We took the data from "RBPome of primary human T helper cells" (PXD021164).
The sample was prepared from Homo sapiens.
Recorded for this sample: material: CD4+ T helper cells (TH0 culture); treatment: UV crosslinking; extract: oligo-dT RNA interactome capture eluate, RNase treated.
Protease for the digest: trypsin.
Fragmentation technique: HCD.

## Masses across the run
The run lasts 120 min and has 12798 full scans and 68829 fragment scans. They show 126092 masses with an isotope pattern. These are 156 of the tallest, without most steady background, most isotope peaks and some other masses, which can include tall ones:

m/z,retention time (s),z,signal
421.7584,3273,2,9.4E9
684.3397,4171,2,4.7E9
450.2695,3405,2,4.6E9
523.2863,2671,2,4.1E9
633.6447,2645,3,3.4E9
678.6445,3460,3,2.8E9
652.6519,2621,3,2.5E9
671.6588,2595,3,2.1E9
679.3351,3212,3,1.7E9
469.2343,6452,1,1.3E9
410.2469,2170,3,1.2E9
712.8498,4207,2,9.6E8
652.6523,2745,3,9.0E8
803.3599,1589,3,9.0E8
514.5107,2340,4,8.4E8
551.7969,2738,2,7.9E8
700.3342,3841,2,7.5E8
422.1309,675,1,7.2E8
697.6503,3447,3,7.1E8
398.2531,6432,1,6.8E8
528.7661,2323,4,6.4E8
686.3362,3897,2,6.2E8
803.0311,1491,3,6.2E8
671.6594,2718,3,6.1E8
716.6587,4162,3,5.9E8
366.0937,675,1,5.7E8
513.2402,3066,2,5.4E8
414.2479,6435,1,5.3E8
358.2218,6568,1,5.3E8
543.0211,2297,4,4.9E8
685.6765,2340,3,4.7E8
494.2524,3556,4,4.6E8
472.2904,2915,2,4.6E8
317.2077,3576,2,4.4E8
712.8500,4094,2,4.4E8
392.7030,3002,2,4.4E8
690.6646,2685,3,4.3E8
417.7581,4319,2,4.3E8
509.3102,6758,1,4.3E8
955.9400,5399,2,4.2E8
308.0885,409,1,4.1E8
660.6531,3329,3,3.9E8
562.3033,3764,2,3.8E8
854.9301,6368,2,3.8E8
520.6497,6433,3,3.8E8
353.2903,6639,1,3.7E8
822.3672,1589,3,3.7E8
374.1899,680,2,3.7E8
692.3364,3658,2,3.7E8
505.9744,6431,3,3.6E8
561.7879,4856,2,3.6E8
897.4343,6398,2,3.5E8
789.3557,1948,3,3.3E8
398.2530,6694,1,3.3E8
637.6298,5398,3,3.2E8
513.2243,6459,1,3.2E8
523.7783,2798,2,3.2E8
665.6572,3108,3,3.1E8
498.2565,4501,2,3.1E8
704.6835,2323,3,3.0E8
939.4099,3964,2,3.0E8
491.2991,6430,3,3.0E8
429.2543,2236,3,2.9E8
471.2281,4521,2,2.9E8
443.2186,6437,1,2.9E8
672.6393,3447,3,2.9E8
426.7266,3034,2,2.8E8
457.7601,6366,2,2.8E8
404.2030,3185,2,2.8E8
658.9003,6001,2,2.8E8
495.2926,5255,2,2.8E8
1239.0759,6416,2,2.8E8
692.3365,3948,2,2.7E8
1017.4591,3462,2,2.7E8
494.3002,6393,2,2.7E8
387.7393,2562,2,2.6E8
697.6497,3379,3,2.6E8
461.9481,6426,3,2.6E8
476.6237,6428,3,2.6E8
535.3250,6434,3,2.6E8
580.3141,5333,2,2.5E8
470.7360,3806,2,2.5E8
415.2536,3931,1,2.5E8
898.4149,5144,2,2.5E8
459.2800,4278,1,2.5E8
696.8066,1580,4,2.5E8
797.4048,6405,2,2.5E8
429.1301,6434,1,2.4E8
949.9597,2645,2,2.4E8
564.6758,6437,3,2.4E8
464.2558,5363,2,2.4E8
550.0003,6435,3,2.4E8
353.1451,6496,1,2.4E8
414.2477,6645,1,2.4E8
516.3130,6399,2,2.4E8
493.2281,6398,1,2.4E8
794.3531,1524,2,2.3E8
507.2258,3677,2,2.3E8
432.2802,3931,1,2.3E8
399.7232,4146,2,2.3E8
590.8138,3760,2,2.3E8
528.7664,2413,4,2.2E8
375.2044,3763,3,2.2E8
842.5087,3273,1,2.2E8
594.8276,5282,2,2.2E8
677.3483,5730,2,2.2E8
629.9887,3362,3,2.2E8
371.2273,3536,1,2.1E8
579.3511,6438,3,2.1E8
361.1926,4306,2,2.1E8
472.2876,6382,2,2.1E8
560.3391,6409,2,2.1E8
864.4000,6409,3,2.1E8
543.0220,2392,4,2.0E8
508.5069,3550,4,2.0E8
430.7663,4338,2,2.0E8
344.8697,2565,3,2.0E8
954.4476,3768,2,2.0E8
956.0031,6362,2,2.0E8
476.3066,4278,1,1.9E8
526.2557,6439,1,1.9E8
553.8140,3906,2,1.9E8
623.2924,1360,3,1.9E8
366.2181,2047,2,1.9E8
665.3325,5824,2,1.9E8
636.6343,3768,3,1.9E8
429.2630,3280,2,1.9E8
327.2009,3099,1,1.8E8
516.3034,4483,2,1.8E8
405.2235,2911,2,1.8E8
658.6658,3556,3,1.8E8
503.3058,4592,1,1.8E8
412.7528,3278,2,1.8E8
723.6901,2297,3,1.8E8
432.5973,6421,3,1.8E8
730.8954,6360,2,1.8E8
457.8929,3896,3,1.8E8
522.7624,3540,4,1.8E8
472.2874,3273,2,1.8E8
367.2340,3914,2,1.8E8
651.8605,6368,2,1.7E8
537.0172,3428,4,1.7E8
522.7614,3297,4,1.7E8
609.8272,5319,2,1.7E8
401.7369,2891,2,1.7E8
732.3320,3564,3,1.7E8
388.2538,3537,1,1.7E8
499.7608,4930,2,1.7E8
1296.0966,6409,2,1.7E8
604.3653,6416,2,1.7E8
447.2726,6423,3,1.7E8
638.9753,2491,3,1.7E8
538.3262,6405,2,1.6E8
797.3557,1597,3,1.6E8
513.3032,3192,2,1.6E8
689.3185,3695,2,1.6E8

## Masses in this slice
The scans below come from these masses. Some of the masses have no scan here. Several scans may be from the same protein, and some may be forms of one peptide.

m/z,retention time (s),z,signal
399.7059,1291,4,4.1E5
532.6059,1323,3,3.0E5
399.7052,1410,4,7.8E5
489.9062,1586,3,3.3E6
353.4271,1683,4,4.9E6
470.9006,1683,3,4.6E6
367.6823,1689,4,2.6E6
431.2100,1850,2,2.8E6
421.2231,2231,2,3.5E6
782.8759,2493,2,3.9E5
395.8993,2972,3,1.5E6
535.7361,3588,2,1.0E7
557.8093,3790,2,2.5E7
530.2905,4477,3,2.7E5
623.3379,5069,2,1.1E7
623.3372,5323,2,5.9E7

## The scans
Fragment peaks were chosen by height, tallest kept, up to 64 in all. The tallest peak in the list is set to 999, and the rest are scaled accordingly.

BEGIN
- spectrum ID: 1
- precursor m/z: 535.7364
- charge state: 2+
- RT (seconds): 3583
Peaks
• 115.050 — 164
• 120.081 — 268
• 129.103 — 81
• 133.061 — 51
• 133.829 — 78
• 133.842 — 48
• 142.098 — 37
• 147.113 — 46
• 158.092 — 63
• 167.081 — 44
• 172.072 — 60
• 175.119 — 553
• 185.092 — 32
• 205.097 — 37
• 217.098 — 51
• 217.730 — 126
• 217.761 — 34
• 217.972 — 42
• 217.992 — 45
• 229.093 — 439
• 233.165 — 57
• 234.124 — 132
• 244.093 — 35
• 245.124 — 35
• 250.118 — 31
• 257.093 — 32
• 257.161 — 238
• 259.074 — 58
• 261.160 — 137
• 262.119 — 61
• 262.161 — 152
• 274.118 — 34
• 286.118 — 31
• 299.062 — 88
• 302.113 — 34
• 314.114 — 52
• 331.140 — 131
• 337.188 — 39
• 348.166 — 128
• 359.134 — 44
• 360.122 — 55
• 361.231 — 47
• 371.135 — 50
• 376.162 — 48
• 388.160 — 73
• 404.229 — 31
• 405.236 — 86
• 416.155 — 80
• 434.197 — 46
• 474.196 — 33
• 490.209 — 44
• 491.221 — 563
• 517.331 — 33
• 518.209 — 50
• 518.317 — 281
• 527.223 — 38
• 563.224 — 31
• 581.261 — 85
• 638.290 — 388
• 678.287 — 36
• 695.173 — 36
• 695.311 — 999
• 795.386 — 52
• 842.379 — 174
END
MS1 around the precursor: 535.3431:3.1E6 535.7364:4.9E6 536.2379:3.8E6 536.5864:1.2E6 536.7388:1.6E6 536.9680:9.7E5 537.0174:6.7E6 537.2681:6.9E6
Peptide call: GGNFGFGD[+57.0215]SR
Confidence: 0.75
Not ruled out: other (0.25)
Protein: Heterogeneous nuclear ribonucleoproteins A2/B1 (HNRNPA2B1, P22626), if the peptide is right
What each peak is:
m/z 115.050: b2
m/z 120.081: Imm-F
m/z 158.092: y1-NH3
m/z 172.072: GN internal
m/z 175.119: y1
m/z 205.097: FG internal
m/z 229.093: b3
m/z 234.124: NF-CO internal
m/z 245.124: y2-NH3
m/z 262.119: NF internal
m/z 348.166: a4
m/z 359.134: b4-NH3
m/z 376.162: b4
m/z 416.155: b5-NH3
m/z 434.197: y3
m/z 474.196: y4-NH3
m/z 491.221: y4
m/z 527.223: parent-NH3 2+
m/z 563.224: b6-NH3
m/z 638.290: y5
m/z 678.287: y6-NH3
m/z 695.311: y6
m/z 842.379: y7

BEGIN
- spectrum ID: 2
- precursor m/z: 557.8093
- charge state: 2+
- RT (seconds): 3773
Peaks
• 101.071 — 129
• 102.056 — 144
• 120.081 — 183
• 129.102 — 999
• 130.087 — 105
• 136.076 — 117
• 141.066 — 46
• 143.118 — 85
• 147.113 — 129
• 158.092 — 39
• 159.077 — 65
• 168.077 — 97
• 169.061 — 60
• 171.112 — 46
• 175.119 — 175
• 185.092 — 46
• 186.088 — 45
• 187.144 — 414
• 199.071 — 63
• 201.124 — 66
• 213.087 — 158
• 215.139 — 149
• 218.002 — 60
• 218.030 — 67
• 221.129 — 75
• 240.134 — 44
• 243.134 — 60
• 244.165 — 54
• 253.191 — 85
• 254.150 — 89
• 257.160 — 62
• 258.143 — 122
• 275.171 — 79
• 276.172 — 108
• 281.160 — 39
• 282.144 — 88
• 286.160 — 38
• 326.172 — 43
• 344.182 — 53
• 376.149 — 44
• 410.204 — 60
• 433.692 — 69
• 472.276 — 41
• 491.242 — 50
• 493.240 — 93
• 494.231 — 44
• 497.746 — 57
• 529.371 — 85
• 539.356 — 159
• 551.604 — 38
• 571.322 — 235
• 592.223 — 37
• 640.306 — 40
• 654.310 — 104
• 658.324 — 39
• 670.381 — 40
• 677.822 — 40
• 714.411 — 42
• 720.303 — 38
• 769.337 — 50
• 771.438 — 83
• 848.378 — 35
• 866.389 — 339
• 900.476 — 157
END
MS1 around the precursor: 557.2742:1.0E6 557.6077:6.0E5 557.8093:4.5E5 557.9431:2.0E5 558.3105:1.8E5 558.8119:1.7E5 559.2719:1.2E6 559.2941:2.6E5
Peptide call: TLETVPLE[+57.0215]R
Confidence: 0.70
Not ruled out: other (0.30)
Protein: Heterogeneous nuclear ribonucleoproteins A2/B1 (HNRNPA2B1, P22626), if the peptide is right
What each peak is:
m/z 102.056: Imm-E
m/z 158.092: y1-NH3
m/z 175.119: y1
m/z 187.144: a2
m/z 215.139: b2
m/z 286.160: y4 2+
m/z 326.172: b3-H2O
m/z 344.182: b3
m/z 571.322: y4
m/z 670.381: y5
m/z 771.438: y6
m/z 900.476: y7

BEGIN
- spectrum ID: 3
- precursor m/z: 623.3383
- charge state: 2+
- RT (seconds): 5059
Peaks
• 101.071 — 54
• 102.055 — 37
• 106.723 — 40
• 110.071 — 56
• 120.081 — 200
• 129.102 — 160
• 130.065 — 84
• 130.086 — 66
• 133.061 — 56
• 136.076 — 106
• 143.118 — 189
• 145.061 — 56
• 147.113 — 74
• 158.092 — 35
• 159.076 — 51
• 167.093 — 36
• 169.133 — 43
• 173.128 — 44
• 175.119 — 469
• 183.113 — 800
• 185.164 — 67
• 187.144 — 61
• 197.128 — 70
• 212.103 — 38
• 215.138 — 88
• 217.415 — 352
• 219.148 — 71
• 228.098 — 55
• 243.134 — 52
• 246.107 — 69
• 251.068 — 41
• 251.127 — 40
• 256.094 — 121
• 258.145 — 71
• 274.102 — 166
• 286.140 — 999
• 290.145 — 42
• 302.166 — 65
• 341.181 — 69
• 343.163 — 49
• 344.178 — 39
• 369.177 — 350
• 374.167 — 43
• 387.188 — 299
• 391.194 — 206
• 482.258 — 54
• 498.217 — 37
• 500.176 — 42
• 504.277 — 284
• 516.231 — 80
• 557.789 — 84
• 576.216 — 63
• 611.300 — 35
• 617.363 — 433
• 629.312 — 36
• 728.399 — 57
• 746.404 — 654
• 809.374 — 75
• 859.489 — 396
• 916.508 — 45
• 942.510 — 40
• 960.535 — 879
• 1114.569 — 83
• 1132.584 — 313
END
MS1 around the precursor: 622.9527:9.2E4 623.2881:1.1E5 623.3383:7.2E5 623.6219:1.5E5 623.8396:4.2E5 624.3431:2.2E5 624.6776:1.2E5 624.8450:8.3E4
Peptide call: ID[+57.0215]TIEIITDR
Confidence: 0.90
Protein: Heterogeneous nuclear ribonucleoproteins A2/B1 (HNRNPA2B1, P22626)
What each peak is:
m/z 102.055: Imm-E
m/z 158.092: y1-NH3
m/z 175.119: y1
m/z 187.144: TI-CO internal
m/z 197.128: TI-H2O internal
m/z 215.138: TI internal
m/z 243.134: IE internal
m/z 246.107: D[+57.0215]T-CO internal
m/z 256.094: D[+57.0215]T-H2O internal
m/z 258.145: a2
m/z 274.102: D[+57.0215]T internal
m/z 286.140: b2
m/z 290.145: y2
m/z 369.177: b3-H2O
m/z 374.167: y3-NH3
m/z 387.188: b3
m/z 391.194: y3
m/z 482.258: b4-H2O
m/z 504.277: y4
m/z 516.231: D[+57.0215]TIE internal
m/z 557.789: y9-H2O 2+
m/z 611.300: b5-H2O
m/z 617.363: y5
m/z 629.312: b5
m/z 728.399: y6-H2O
m/z 746.404: y6
m/z 859.489: y7
m/z 960.535: y8
m/z 1114.569: y9-H2O
m/z 1132.584: y9

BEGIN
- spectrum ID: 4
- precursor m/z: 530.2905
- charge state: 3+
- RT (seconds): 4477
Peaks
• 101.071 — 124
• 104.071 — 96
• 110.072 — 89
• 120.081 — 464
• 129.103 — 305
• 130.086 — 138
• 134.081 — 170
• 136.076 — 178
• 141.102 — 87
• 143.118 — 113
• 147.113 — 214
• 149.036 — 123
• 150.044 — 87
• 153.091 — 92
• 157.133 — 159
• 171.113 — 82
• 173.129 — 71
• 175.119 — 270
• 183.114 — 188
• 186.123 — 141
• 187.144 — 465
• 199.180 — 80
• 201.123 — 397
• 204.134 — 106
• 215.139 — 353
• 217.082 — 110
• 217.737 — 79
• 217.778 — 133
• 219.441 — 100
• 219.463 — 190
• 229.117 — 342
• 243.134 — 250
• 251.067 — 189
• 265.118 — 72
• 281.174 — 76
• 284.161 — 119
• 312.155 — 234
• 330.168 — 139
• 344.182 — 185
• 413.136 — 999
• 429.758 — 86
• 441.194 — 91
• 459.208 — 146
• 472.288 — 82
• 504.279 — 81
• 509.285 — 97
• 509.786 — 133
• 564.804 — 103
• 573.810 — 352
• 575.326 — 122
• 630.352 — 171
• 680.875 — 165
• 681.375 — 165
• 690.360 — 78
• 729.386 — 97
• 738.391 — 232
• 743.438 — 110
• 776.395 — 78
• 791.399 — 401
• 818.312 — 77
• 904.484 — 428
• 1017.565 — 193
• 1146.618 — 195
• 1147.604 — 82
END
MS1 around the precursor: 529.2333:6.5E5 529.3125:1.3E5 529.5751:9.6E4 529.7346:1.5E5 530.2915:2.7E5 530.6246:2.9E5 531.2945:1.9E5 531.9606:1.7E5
Peptide call: IDTIEIITDRQSGK
Confidence: 0.99
Protein: Heterogeneous nuclear ribonucleoproteins A2/B1 (HNRNPA2B1, P22626)
What each peak is:
m/z 101.071: Imm-Q
m/z 129.103: y1-H2O
m/z 130.086: y1-NH3
m/z 147.113: y1
m/z 186.123: y2-H2O
m/z 201.123: a2
m/z 204.134: y2
m/z 229.117: b2
m/z 312.155: b3-H2O
m/z 330.168: b3
m/z 344.182: TIE internal
m/z 459.208: DTIE internal
m/z 509.285: y9 2+
m/z 564.804: y10-H2O 2+
m/z 573.810: y10 2+
m/z 575.326: y5
m/z 630.352: y11 2+
m/z 680.875: y12 2+
m/z 681.375: y12 2+ 13C
m/z 690.360: y6
m/z 729.386: y13-H2O 2+
m/z 738.391: y13 2+
m/z 791.399: y7
m/z 904.484: y8
m/z 1017.565: y9
m/z 1146.618: y10

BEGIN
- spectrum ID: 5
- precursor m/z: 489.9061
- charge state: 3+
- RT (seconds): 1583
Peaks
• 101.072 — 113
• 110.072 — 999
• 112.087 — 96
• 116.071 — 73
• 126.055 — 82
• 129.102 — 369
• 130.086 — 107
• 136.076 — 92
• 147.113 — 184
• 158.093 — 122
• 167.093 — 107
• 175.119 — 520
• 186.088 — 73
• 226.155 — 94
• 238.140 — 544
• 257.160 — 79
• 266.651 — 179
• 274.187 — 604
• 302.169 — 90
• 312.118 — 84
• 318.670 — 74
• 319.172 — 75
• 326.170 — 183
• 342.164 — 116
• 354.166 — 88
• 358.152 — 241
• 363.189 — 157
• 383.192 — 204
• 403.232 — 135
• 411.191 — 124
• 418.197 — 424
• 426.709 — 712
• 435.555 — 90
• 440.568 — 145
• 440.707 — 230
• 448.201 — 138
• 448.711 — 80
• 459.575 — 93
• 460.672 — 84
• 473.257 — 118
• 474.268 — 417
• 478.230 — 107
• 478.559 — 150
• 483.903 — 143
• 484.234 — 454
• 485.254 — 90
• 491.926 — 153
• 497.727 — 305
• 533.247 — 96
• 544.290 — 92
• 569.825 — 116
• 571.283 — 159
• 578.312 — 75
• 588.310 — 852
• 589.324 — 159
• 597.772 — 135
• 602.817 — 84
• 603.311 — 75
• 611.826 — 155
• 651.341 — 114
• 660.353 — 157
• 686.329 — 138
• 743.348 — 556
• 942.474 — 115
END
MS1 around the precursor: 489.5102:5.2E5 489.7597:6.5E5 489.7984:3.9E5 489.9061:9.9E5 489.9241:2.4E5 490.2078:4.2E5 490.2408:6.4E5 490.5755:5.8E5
Peptide call: [+57.0215]-YHTINGHNAEVR
Confidence: 0.60
Not ruled out: YH[+57.0215]TINGHNAEVR (0.10); other (0.30)
The peaks do not settle the modification site.
Protein: Heterogeneous nuclear ribonucleoproteins A2/B1 (HNRNPA2B1, P22626), if the peptide is right
What each peak is, assuming the first:
m/z 110.072: Imm-H
m/z 112.087: Imm-R-NH3
m/z 136.076: Imm-Y
m/z 158.093: y1-NH3
m/z 175.119: y1
m/z 186.088: NA internal
m/z 257.160: y2-NH3
m/z 274.187: y2
m/z 358.152: b2
m/z 363.189: y6 2+
m/z 403.232: y3
m/z 440.707: b7 2+
m/z 474.268: y4
m/z 483.903: parent-H2O 3+
m/z 484.234: parent-NH3 3+
m/z 497.727: b8 2+
m/z 533.247: b9 2+
m/z 571.283: y5-NH3
m/z 588.310: y5
m/z 597.772: b10 2+
m/z 686.329: b5
m/z 743.348: b6

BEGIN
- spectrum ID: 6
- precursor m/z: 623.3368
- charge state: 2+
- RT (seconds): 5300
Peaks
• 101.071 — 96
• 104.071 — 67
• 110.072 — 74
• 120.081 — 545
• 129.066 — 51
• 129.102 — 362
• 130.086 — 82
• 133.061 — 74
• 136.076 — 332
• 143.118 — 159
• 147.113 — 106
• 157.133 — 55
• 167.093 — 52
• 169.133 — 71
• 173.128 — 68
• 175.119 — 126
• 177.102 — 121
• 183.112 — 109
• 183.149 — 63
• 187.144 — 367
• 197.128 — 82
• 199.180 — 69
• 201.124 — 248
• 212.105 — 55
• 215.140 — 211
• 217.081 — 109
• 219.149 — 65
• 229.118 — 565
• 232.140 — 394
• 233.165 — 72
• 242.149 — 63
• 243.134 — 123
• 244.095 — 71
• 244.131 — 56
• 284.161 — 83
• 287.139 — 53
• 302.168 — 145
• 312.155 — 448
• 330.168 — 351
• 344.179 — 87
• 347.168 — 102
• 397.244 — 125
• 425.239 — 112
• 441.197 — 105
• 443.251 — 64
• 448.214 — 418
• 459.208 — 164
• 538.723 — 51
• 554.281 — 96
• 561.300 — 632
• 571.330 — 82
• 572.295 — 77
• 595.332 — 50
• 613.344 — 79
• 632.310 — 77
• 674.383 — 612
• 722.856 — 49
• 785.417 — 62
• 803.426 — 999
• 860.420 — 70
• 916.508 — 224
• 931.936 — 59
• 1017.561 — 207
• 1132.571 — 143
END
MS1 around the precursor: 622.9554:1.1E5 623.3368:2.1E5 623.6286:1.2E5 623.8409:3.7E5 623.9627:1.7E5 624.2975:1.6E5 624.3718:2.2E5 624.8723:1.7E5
Against scan 4, this peptide measures about 343.19 Da lighter. Recurring here: that scan's b2 and b3. Shifted by that mass: scan 4's y6 to 347.168 (y2 here), y7 to 448.214 (y3 here), y8 to 561.300 (y4 here), y9 to 674.383 (y5 here), y10 to 803.426 (y6 here).
Peptide call: IDTIEIITD[+57.0215]R
Confidence: 0.70
Not ruled out: other (0.30)
Protein: Heterogeneous nuclear ribonucleoproteins A2/B1 (HNRNPA2B1, P22626), if the peptide is right
What each peak is:
m/z 175.119: y1
m/z 187.144: TI-CO internal
m/z 197.128: TI-H2O internal
m/z 201.124: a2
m/z 215.140: TI internal
m/z 217.081: DT internal
m/z 229.118: b2
m/z 243.134: IE internal
m/z 302.168: a3
m/z 312.155: b3-H2O
m/z 330.168: b3
m/z 344.179: TIE internal
m/z 347.168: y2
m/z 425.239: b4-H2O
m/z 443.251: b4
m/z 448.214: y3
m/z 459.208: DTIE internal
m/z 554.281: b5-H2O
m/z 561.300: y4
m/z 572.295: b5
m/z 674.383: y5
m/z 785.417: y6-H2O
m/z 803.426: y6
m/z 916.508: y7
m/z 1017.561: y8

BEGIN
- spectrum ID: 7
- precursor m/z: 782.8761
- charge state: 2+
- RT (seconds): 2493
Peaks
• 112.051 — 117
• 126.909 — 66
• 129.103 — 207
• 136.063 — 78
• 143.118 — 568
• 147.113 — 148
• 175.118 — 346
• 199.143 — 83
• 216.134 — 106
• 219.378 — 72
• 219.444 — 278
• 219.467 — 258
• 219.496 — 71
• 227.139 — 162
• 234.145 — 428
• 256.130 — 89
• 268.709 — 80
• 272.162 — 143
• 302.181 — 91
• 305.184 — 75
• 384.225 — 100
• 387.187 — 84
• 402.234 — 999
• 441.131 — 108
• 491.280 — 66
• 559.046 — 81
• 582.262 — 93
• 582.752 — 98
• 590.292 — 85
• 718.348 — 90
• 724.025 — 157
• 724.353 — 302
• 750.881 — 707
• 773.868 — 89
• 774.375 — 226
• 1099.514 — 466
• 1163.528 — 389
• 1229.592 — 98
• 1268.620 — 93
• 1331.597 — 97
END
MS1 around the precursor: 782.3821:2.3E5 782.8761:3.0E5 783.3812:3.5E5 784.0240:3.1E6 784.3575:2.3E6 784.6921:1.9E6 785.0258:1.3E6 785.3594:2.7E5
Peptide call: [+57.0215]-LTDC[+57.0215]VVM[+15.9949]RDPASK
Confidence: 0.70
Not ruled out: other (0.30)
Protein: Heterogeneous nuclear ribonucleoproteins A2/B1 (HNRNPA2B1, P22626), if the peptide is right
What each peak is:
m/z 129.103: y1-H2O
m/z 143.118: a1
m/z 147.113: y1
m/z 199.143: VV internal
m/z 216.134: y2-H2O
m/z 234.145: y2
m/z 256.130: PAS internal
m/z 272.162: b2
m/z 305.184: y3
m/z 384.225: y4-H2O
m/z 387.187: b3
m/z 402.234: y4
m/z 582.262: b9 2+
m/z 750.881: parent-CH4SO 2+
m/z 773.868: parent-H2O 2+
m/z 774.375: parent-NH3 2+
m/z 1099.514: b9-CH4SO
m/z 1163.528: b9
m/z 1229.592: y11-CH4SO
m/z 1331.597: b11

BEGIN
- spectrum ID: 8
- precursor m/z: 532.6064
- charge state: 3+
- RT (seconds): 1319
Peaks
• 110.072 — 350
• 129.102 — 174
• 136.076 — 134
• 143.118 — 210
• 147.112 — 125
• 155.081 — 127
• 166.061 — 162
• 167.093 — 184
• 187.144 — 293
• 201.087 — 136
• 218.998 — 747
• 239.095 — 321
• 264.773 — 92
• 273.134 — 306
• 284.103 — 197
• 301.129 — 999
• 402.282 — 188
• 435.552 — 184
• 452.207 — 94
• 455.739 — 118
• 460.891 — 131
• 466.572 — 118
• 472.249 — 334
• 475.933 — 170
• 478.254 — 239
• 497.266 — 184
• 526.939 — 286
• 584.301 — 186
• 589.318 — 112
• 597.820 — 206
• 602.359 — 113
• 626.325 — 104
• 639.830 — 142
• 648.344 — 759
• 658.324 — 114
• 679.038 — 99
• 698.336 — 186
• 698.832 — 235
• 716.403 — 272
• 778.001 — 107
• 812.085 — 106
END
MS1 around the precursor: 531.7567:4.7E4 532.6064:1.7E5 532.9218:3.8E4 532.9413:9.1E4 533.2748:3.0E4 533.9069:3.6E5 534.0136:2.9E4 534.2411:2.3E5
Peptide call: YHTINGH[+57.0215]NAEVRK
Confidence: 0.70
Not ruled out: other (0.30)
Protein: Heterogeneous nuclear ribonucleoproteins A2/B1 (HNRNPA2B1, P22626), if the peptide is right
What each peak is:
m/z 110.072: Imm-H
m/z 129.102: y1-H2O
m/z 136.076: Imm-Y
m/z 147.112: y1
m/z 201.087: AE internal
m/z 273.134: a2
m/z 301.129: b2
m/z 402.282: y3
m/z 478.254: y12 3+
m/z 597.820: y10 2+
m/z 602.359: y5
m/z 639.830: y11-NH3 2+
m/z 648.344: y11 2+
m/z 716.403: y6

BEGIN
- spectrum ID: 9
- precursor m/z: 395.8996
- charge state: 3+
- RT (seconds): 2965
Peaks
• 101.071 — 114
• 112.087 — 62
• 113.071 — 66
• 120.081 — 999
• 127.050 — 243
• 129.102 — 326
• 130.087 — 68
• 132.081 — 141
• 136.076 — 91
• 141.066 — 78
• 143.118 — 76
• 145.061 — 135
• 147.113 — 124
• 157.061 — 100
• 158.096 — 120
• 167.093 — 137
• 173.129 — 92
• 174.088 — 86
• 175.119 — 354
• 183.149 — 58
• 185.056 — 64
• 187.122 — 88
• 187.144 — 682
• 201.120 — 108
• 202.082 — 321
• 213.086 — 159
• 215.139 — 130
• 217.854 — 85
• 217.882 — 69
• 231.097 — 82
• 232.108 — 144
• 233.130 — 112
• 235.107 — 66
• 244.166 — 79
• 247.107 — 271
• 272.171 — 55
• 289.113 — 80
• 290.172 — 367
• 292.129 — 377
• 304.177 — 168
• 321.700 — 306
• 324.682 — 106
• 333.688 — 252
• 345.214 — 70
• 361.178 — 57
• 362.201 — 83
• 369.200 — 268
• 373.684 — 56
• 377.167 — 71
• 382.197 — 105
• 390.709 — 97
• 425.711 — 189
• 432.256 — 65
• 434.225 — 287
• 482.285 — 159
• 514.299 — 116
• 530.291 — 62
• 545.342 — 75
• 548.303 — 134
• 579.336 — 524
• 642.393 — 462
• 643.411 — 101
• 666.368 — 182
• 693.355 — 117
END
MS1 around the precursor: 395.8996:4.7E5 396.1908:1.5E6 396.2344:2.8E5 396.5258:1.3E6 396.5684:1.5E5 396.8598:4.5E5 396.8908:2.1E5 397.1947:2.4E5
Peptide call: TLETVPLERK
Confidence: 0.99
Protein: Heterogeneous nuclear ribonucleoproteins A2/B1 (HNRNPA2B1, P22626)
What each peak is:
m/z 112.087: Imm-R-NH3
m/z 129.102: y1-H2O
m/z 130.087: y1-NH3
m/z 147.113: y1
m/z 187.144: a2
m/z 215.139: b2
m/z 321.700: y5 2+
m/z 432.256: y3
m/z 545.342: y4
m/z 642.393: y5

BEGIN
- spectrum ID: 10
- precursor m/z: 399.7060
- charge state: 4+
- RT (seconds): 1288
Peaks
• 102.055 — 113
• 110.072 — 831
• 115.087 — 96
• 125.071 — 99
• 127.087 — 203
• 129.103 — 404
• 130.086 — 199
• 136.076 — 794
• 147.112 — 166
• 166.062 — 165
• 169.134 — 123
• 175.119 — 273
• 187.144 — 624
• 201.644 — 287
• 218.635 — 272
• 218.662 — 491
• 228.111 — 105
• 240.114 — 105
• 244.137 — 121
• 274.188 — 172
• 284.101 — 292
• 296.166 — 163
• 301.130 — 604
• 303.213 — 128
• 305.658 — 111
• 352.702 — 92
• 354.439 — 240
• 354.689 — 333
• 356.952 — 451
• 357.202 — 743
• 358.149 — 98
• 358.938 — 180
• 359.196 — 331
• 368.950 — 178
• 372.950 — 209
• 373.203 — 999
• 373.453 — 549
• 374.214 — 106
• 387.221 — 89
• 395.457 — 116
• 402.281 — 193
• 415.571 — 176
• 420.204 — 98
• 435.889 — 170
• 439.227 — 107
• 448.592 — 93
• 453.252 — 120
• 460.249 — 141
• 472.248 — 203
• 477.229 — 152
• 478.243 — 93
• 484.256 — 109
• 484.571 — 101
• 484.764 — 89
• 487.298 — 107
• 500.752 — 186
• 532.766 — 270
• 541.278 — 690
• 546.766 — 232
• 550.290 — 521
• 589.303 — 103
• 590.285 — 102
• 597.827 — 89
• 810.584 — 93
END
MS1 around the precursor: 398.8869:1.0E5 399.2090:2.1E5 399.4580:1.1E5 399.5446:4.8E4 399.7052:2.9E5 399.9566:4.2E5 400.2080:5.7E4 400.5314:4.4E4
Peptide call: YHTINGHNAE[+57.0215]VRK
Confidence: 0.40
Not ruled out: YHTINGH[+57.0215]NAEVRK (0.30); other (0.30)
The peaks do not settle the modification site.
Protein: Heterogeneous nuclear ribonucleoproteins A2/B1 (HNRNPA2B1, P22626), if the peptide is right
What each peak is, assuming the first:
m/z 110.072: Imm-H
m/z 129.103: y1-H2O
m/z 130.086: y1-NH3
m/z 136.076: Imm-Y
m/z 147.112: y1
m/z 201.644: y3 2+
m/z 301.130: b2
m/z 303.213: y2
m/z 358.938: y12 4+
m/z 387.221: y6 2+
m/z 402.281: y3
m/z 478.243: y12 3+
m/z 484.256: y8 2+
m/z 532.766: y9-NH3 2+
m/z 541.278: y9 2+
m/z 589.303: y10-NH3 2+
m/z 597.827: y10 2+

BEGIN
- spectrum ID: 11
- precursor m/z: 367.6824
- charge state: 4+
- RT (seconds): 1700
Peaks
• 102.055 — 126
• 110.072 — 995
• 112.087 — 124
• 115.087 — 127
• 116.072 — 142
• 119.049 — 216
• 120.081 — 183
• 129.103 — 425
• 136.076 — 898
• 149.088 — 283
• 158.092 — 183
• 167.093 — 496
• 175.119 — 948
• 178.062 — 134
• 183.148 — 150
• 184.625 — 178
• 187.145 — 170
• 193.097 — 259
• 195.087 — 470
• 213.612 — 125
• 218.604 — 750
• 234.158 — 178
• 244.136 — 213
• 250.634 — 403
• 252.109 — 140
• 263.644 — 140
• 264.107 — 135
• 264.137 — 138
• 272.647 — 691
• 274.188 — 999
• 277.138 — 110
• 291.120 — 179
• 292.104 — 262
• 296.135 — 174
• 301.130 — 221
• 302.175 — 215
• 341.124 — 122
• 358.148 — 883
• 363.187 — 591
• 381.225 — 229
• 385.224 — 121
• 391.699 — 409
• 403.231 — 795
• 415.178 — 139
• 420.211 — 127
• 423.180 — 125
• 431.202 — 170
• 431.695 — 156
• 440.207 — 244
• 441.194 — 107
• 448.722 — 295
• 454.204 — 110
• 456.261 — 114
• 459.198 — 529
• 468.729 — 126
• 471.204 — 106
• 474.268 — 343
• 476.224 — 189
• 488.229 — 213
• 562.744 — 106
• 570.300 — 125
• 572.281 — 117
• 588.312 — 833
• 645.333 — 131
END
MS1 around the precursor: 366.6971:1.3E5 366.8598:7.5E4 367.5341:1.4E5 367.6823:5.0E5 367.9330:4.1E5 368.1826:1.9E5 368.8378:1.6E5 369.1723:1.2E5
Peptide call: YH[+57.0215]TINGHNAEVR
Confidence: 0.60
Not ruled out: [+57.0215]-YHTINGHNAEVR (0.15); other (0.25)
The peaks do not settle the modification site.
Protein: Heterogeneous nuclear ribonucleoproteins A2/B1 (HNRNPA2B1, P22626), if the peptide is right
What each peak is, assuming the first:
m/z 102.055: Imm-E
m/z 110.072: Imm-H
m/z 112.087: Imm-R-NH3
m/z 136.076: Imm-Y
m/z 158.092: y1-NH3
m/z 167.093: GH-CO internal
m/z 175.119: y1
m/z 195.087: GH internal
m/z 252.109: HN internal
m/z 274.188: y2
m/z 296.135: H[+57.0215]T internal
m/z 358.148: b2
m/z 363.187: y6 2+
m/z 385.224: y3-H2O
m/z 391.699: y7 2+
m/z 403.231: y3
m/z 431.202: a3
m/z 440.207: y8-NH3 2+
m/z 441.194: b3-H2O
m/z 448.722: y8 2+
m/z 456.261: y4-H2O
m/z 459.198: b3
m/z 474.268: y4
m/z 570.300: y5-H2O
m/z 572.281: b4
m/z 588.312: y5

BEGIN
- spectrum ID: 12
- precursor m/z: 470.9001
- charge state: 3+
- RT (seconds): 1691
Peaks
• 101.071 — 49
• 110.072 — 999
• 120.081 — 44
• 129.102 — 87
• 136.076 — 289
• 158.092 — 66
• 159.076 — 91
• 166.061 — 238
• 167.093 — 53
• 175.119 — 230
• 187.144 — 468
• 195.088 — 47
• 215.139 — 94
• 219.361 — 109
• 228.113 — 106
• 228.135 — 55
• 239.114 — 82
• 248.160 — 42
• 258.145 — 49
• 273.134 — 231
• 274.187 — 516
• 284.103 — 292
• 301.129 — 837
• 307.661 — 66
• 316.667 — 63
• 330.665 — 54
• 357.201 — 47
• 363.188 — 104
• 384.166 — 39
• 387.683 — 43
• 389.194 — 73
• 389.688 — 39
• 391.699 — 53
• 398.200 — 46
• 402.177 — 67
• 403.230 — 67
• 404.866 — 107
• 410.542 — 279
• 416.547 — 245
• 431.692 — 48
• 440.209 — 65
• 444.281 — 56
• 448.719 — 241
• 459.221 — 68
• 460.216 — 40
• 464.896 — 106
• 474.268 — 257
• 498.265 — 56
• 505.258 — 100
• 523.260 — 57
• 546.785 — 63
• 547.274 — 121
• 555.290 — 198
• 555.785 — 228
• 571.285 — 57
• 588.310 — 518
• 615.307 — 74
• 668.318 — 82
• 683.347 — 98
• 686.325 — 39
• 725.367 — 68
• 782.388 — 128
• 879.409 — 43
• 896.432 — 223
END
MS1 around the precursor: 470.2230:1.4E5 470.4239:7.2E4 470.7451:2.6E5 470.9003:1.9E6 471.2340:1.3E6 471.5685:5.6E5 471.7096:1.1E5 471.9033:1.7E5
Peptide call: YHTINGHNAEVR
Confidence: 0.99
Protein: Heterogeneous nuclear ribonucleoproteins A2/B1 (HNRNPA2B1, P22626)
What each peak is:
m/z 110.072: Imm-H
m/z 136.076: Imm-Y
m/z 158.092: y1-NH3
m/z 167.093: GH-CO internal
m/z 175.119: y1
m/z 187.144: TI-CO internal
m/z 195.088: GH internal
m/z 215.139: TI internal
m/z 228.135: IN internal
m/z 239.114: HT internal
m/z 273.134: a2
m/z 274.187: y2
m/z 301.129: b2
m/z 363.188: y6 2+
m/z 384.166: b3-H2O
m/z 391.699: y7 2+
m/z 402.177: b3
m/z 403.230: y3
m/z 416.547: y11 3+
m/z 440.209: y8-NH3 2+
m/z 448.719: y8 2+
m/z 460.216: b8-H2O 2+
m/z 464.896: parent-H2O 3+
m/z 474.268: y4
m/z 505.258: y9 2+
m/z 546.785: y10-H2O 2+
m/z 547.274: y10-NH3 2+
m/z 555.785: y10 2+
m/z 571.285: y5-NH3
m/z 588.310: y5
m/z 615.307: y11-H2O 2+
m/z 668.318: b6-H2O
m/z 686.325: b6
m/z 725.367: y6
m/z 782.388: y7
m/z 879.409: y8-NH3
m/z 896.432: y8

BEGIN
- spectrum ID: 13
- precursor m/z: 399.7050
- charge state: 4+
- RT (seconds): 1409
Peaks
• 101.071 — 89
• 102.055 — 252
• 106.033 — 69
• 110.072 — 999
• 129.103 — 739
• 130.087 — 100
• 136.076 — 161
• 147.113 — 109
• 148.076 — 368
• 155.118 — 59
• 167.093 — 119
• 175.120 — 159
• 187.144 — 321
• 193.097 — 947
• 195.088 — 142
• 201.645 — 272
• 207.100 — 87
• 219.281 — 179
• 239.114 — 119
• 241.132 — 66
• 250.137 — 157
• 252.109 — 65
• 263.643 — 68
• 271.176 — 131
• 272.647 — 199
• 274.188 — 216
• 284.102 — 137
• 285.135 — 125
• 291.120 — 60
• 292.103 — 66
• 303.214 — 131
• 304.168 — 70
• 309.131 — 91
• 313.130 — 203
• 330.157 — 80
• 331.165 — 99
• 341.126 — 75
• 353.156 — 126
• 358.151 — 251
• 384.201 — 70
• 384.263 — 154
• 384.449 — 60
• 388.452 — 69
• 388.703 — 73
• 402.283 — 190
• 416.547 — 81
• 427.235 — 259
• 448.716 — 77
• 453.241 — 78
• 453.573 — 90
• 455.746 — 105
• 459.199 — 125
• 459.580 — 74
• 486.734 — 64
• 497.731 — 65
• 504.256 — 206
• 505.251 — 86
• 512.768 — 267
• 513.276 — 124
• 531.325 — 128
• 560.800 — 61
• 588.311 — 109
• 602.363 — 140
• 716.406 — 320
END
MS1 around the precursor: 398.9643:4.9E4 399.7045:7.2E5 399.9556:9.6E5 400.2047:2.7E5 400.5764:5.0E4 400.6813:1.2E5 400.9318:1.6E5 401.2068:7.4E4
Peptide call: YH[+57.0215]TINGHNAEVRK
Confidence: 0.55
Not ruled out: [+57.0215]-YHTINGHNAEVRK (0.15); other (0.30)
The peaks do not settle the modification site.
Protein: Heterogeneous nuclear ribonucleoproteins A2/B1 (HNRNPA2B1, P22626), if the peptide is right
What each peak is, assuming the first:
m/z 102.055: Imm-E
m/z 110.072: Imm-H
m/z 129.103: y1-H2O
m/z 130.087: y1-NH3
m/z 136.076: Imm-Y
m/z 147.113: y1
m/z 201.645: y3 2+
m/z 303.214: y2
m/z 304.168: y8 3+
m/z 309.131: NGH internal
m/z 330.157: a2
m/z 358.151: b2
m/z 402.283: y3
m/z 427.235: y7 2+
m/z 455.746: y8 2+
m/z 459.199: b3
m/z 497.731: b8 2+
m/z 504.256: y9-NH3 2+
m/z 512.768: y9 2+
m/z 531.325: y4
m/z 560.800: y10-NH3 2+
m/z 602.363: y5
m/z 716.406: y6

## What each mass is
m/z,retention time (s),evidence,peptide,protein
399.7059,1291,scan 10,YHTINGHNAE[+57.0215]VRK (only a guess),"HNRNPA2B1, if the peptide is right"
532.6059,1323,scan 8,YHTINGH[+57.0215]NAEVRK (uncertain),"HNRNPA2B1, if the peptide is right"
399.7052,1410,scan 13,YH[+57.0215]TINGHNAEVRK (uncertain),"HNRNPA2B1, if the peptide is right"
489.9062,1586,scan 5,[+57.0215]-YHTINGHNAEVR (uncertain),"HNRNPA2B1, if the peptide is right"
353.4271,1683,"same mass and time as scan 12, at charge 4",YHTINGHNAEVR,HNRNPA2B1
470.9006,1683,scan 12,YHTINGHNAEVR,HNRNPA2B1
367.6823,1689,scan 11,YH[+57.0215]TINGHNAEVR (uncertain),"HNRNPA2B1, if the peptide is right"
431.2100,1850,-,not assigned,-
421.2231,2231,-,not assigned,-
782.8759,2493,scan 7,[+57.0215]-LTDC[+57.0215]VVM[+15.9949]RDPASK (uncertain),"HNRNPA2B1, if the peptide is right"
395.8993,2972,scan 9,TLETVPLERK,HNRNPA2B1
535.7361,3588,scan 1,GGNFGFGD[+57.0215]SR (uncertain),"HNRNPA2B1, if the peptide is right"
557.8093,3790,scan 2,TLETVPLE[+57.0215]R (uncertain),"HNRNPA2B1, if the peptide is right"
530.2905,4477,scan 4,IDTIEIITDRQSGK,HNRNPA2B1
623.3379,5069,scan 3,ID[+57.0215]TIEIITDR,HNRNPA2B1
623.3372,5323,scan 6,IDTIEIITD[+57.0215]R (uncertain),"HNRNPA2B1, if the peptide is right"

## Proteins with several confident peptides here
- Scans 3, 4, 9 and 12: 4 peptides of Heterogeneous nuclear ribonucleoproteins A2/B1 (HNRNPA2B1, P22626). These scans cover residues 4-13, 138-151 and 174-185 of its 353 residues. Scans 1, 2, 5, 6, 7, 8, 10, 11 and 13 may belong here too.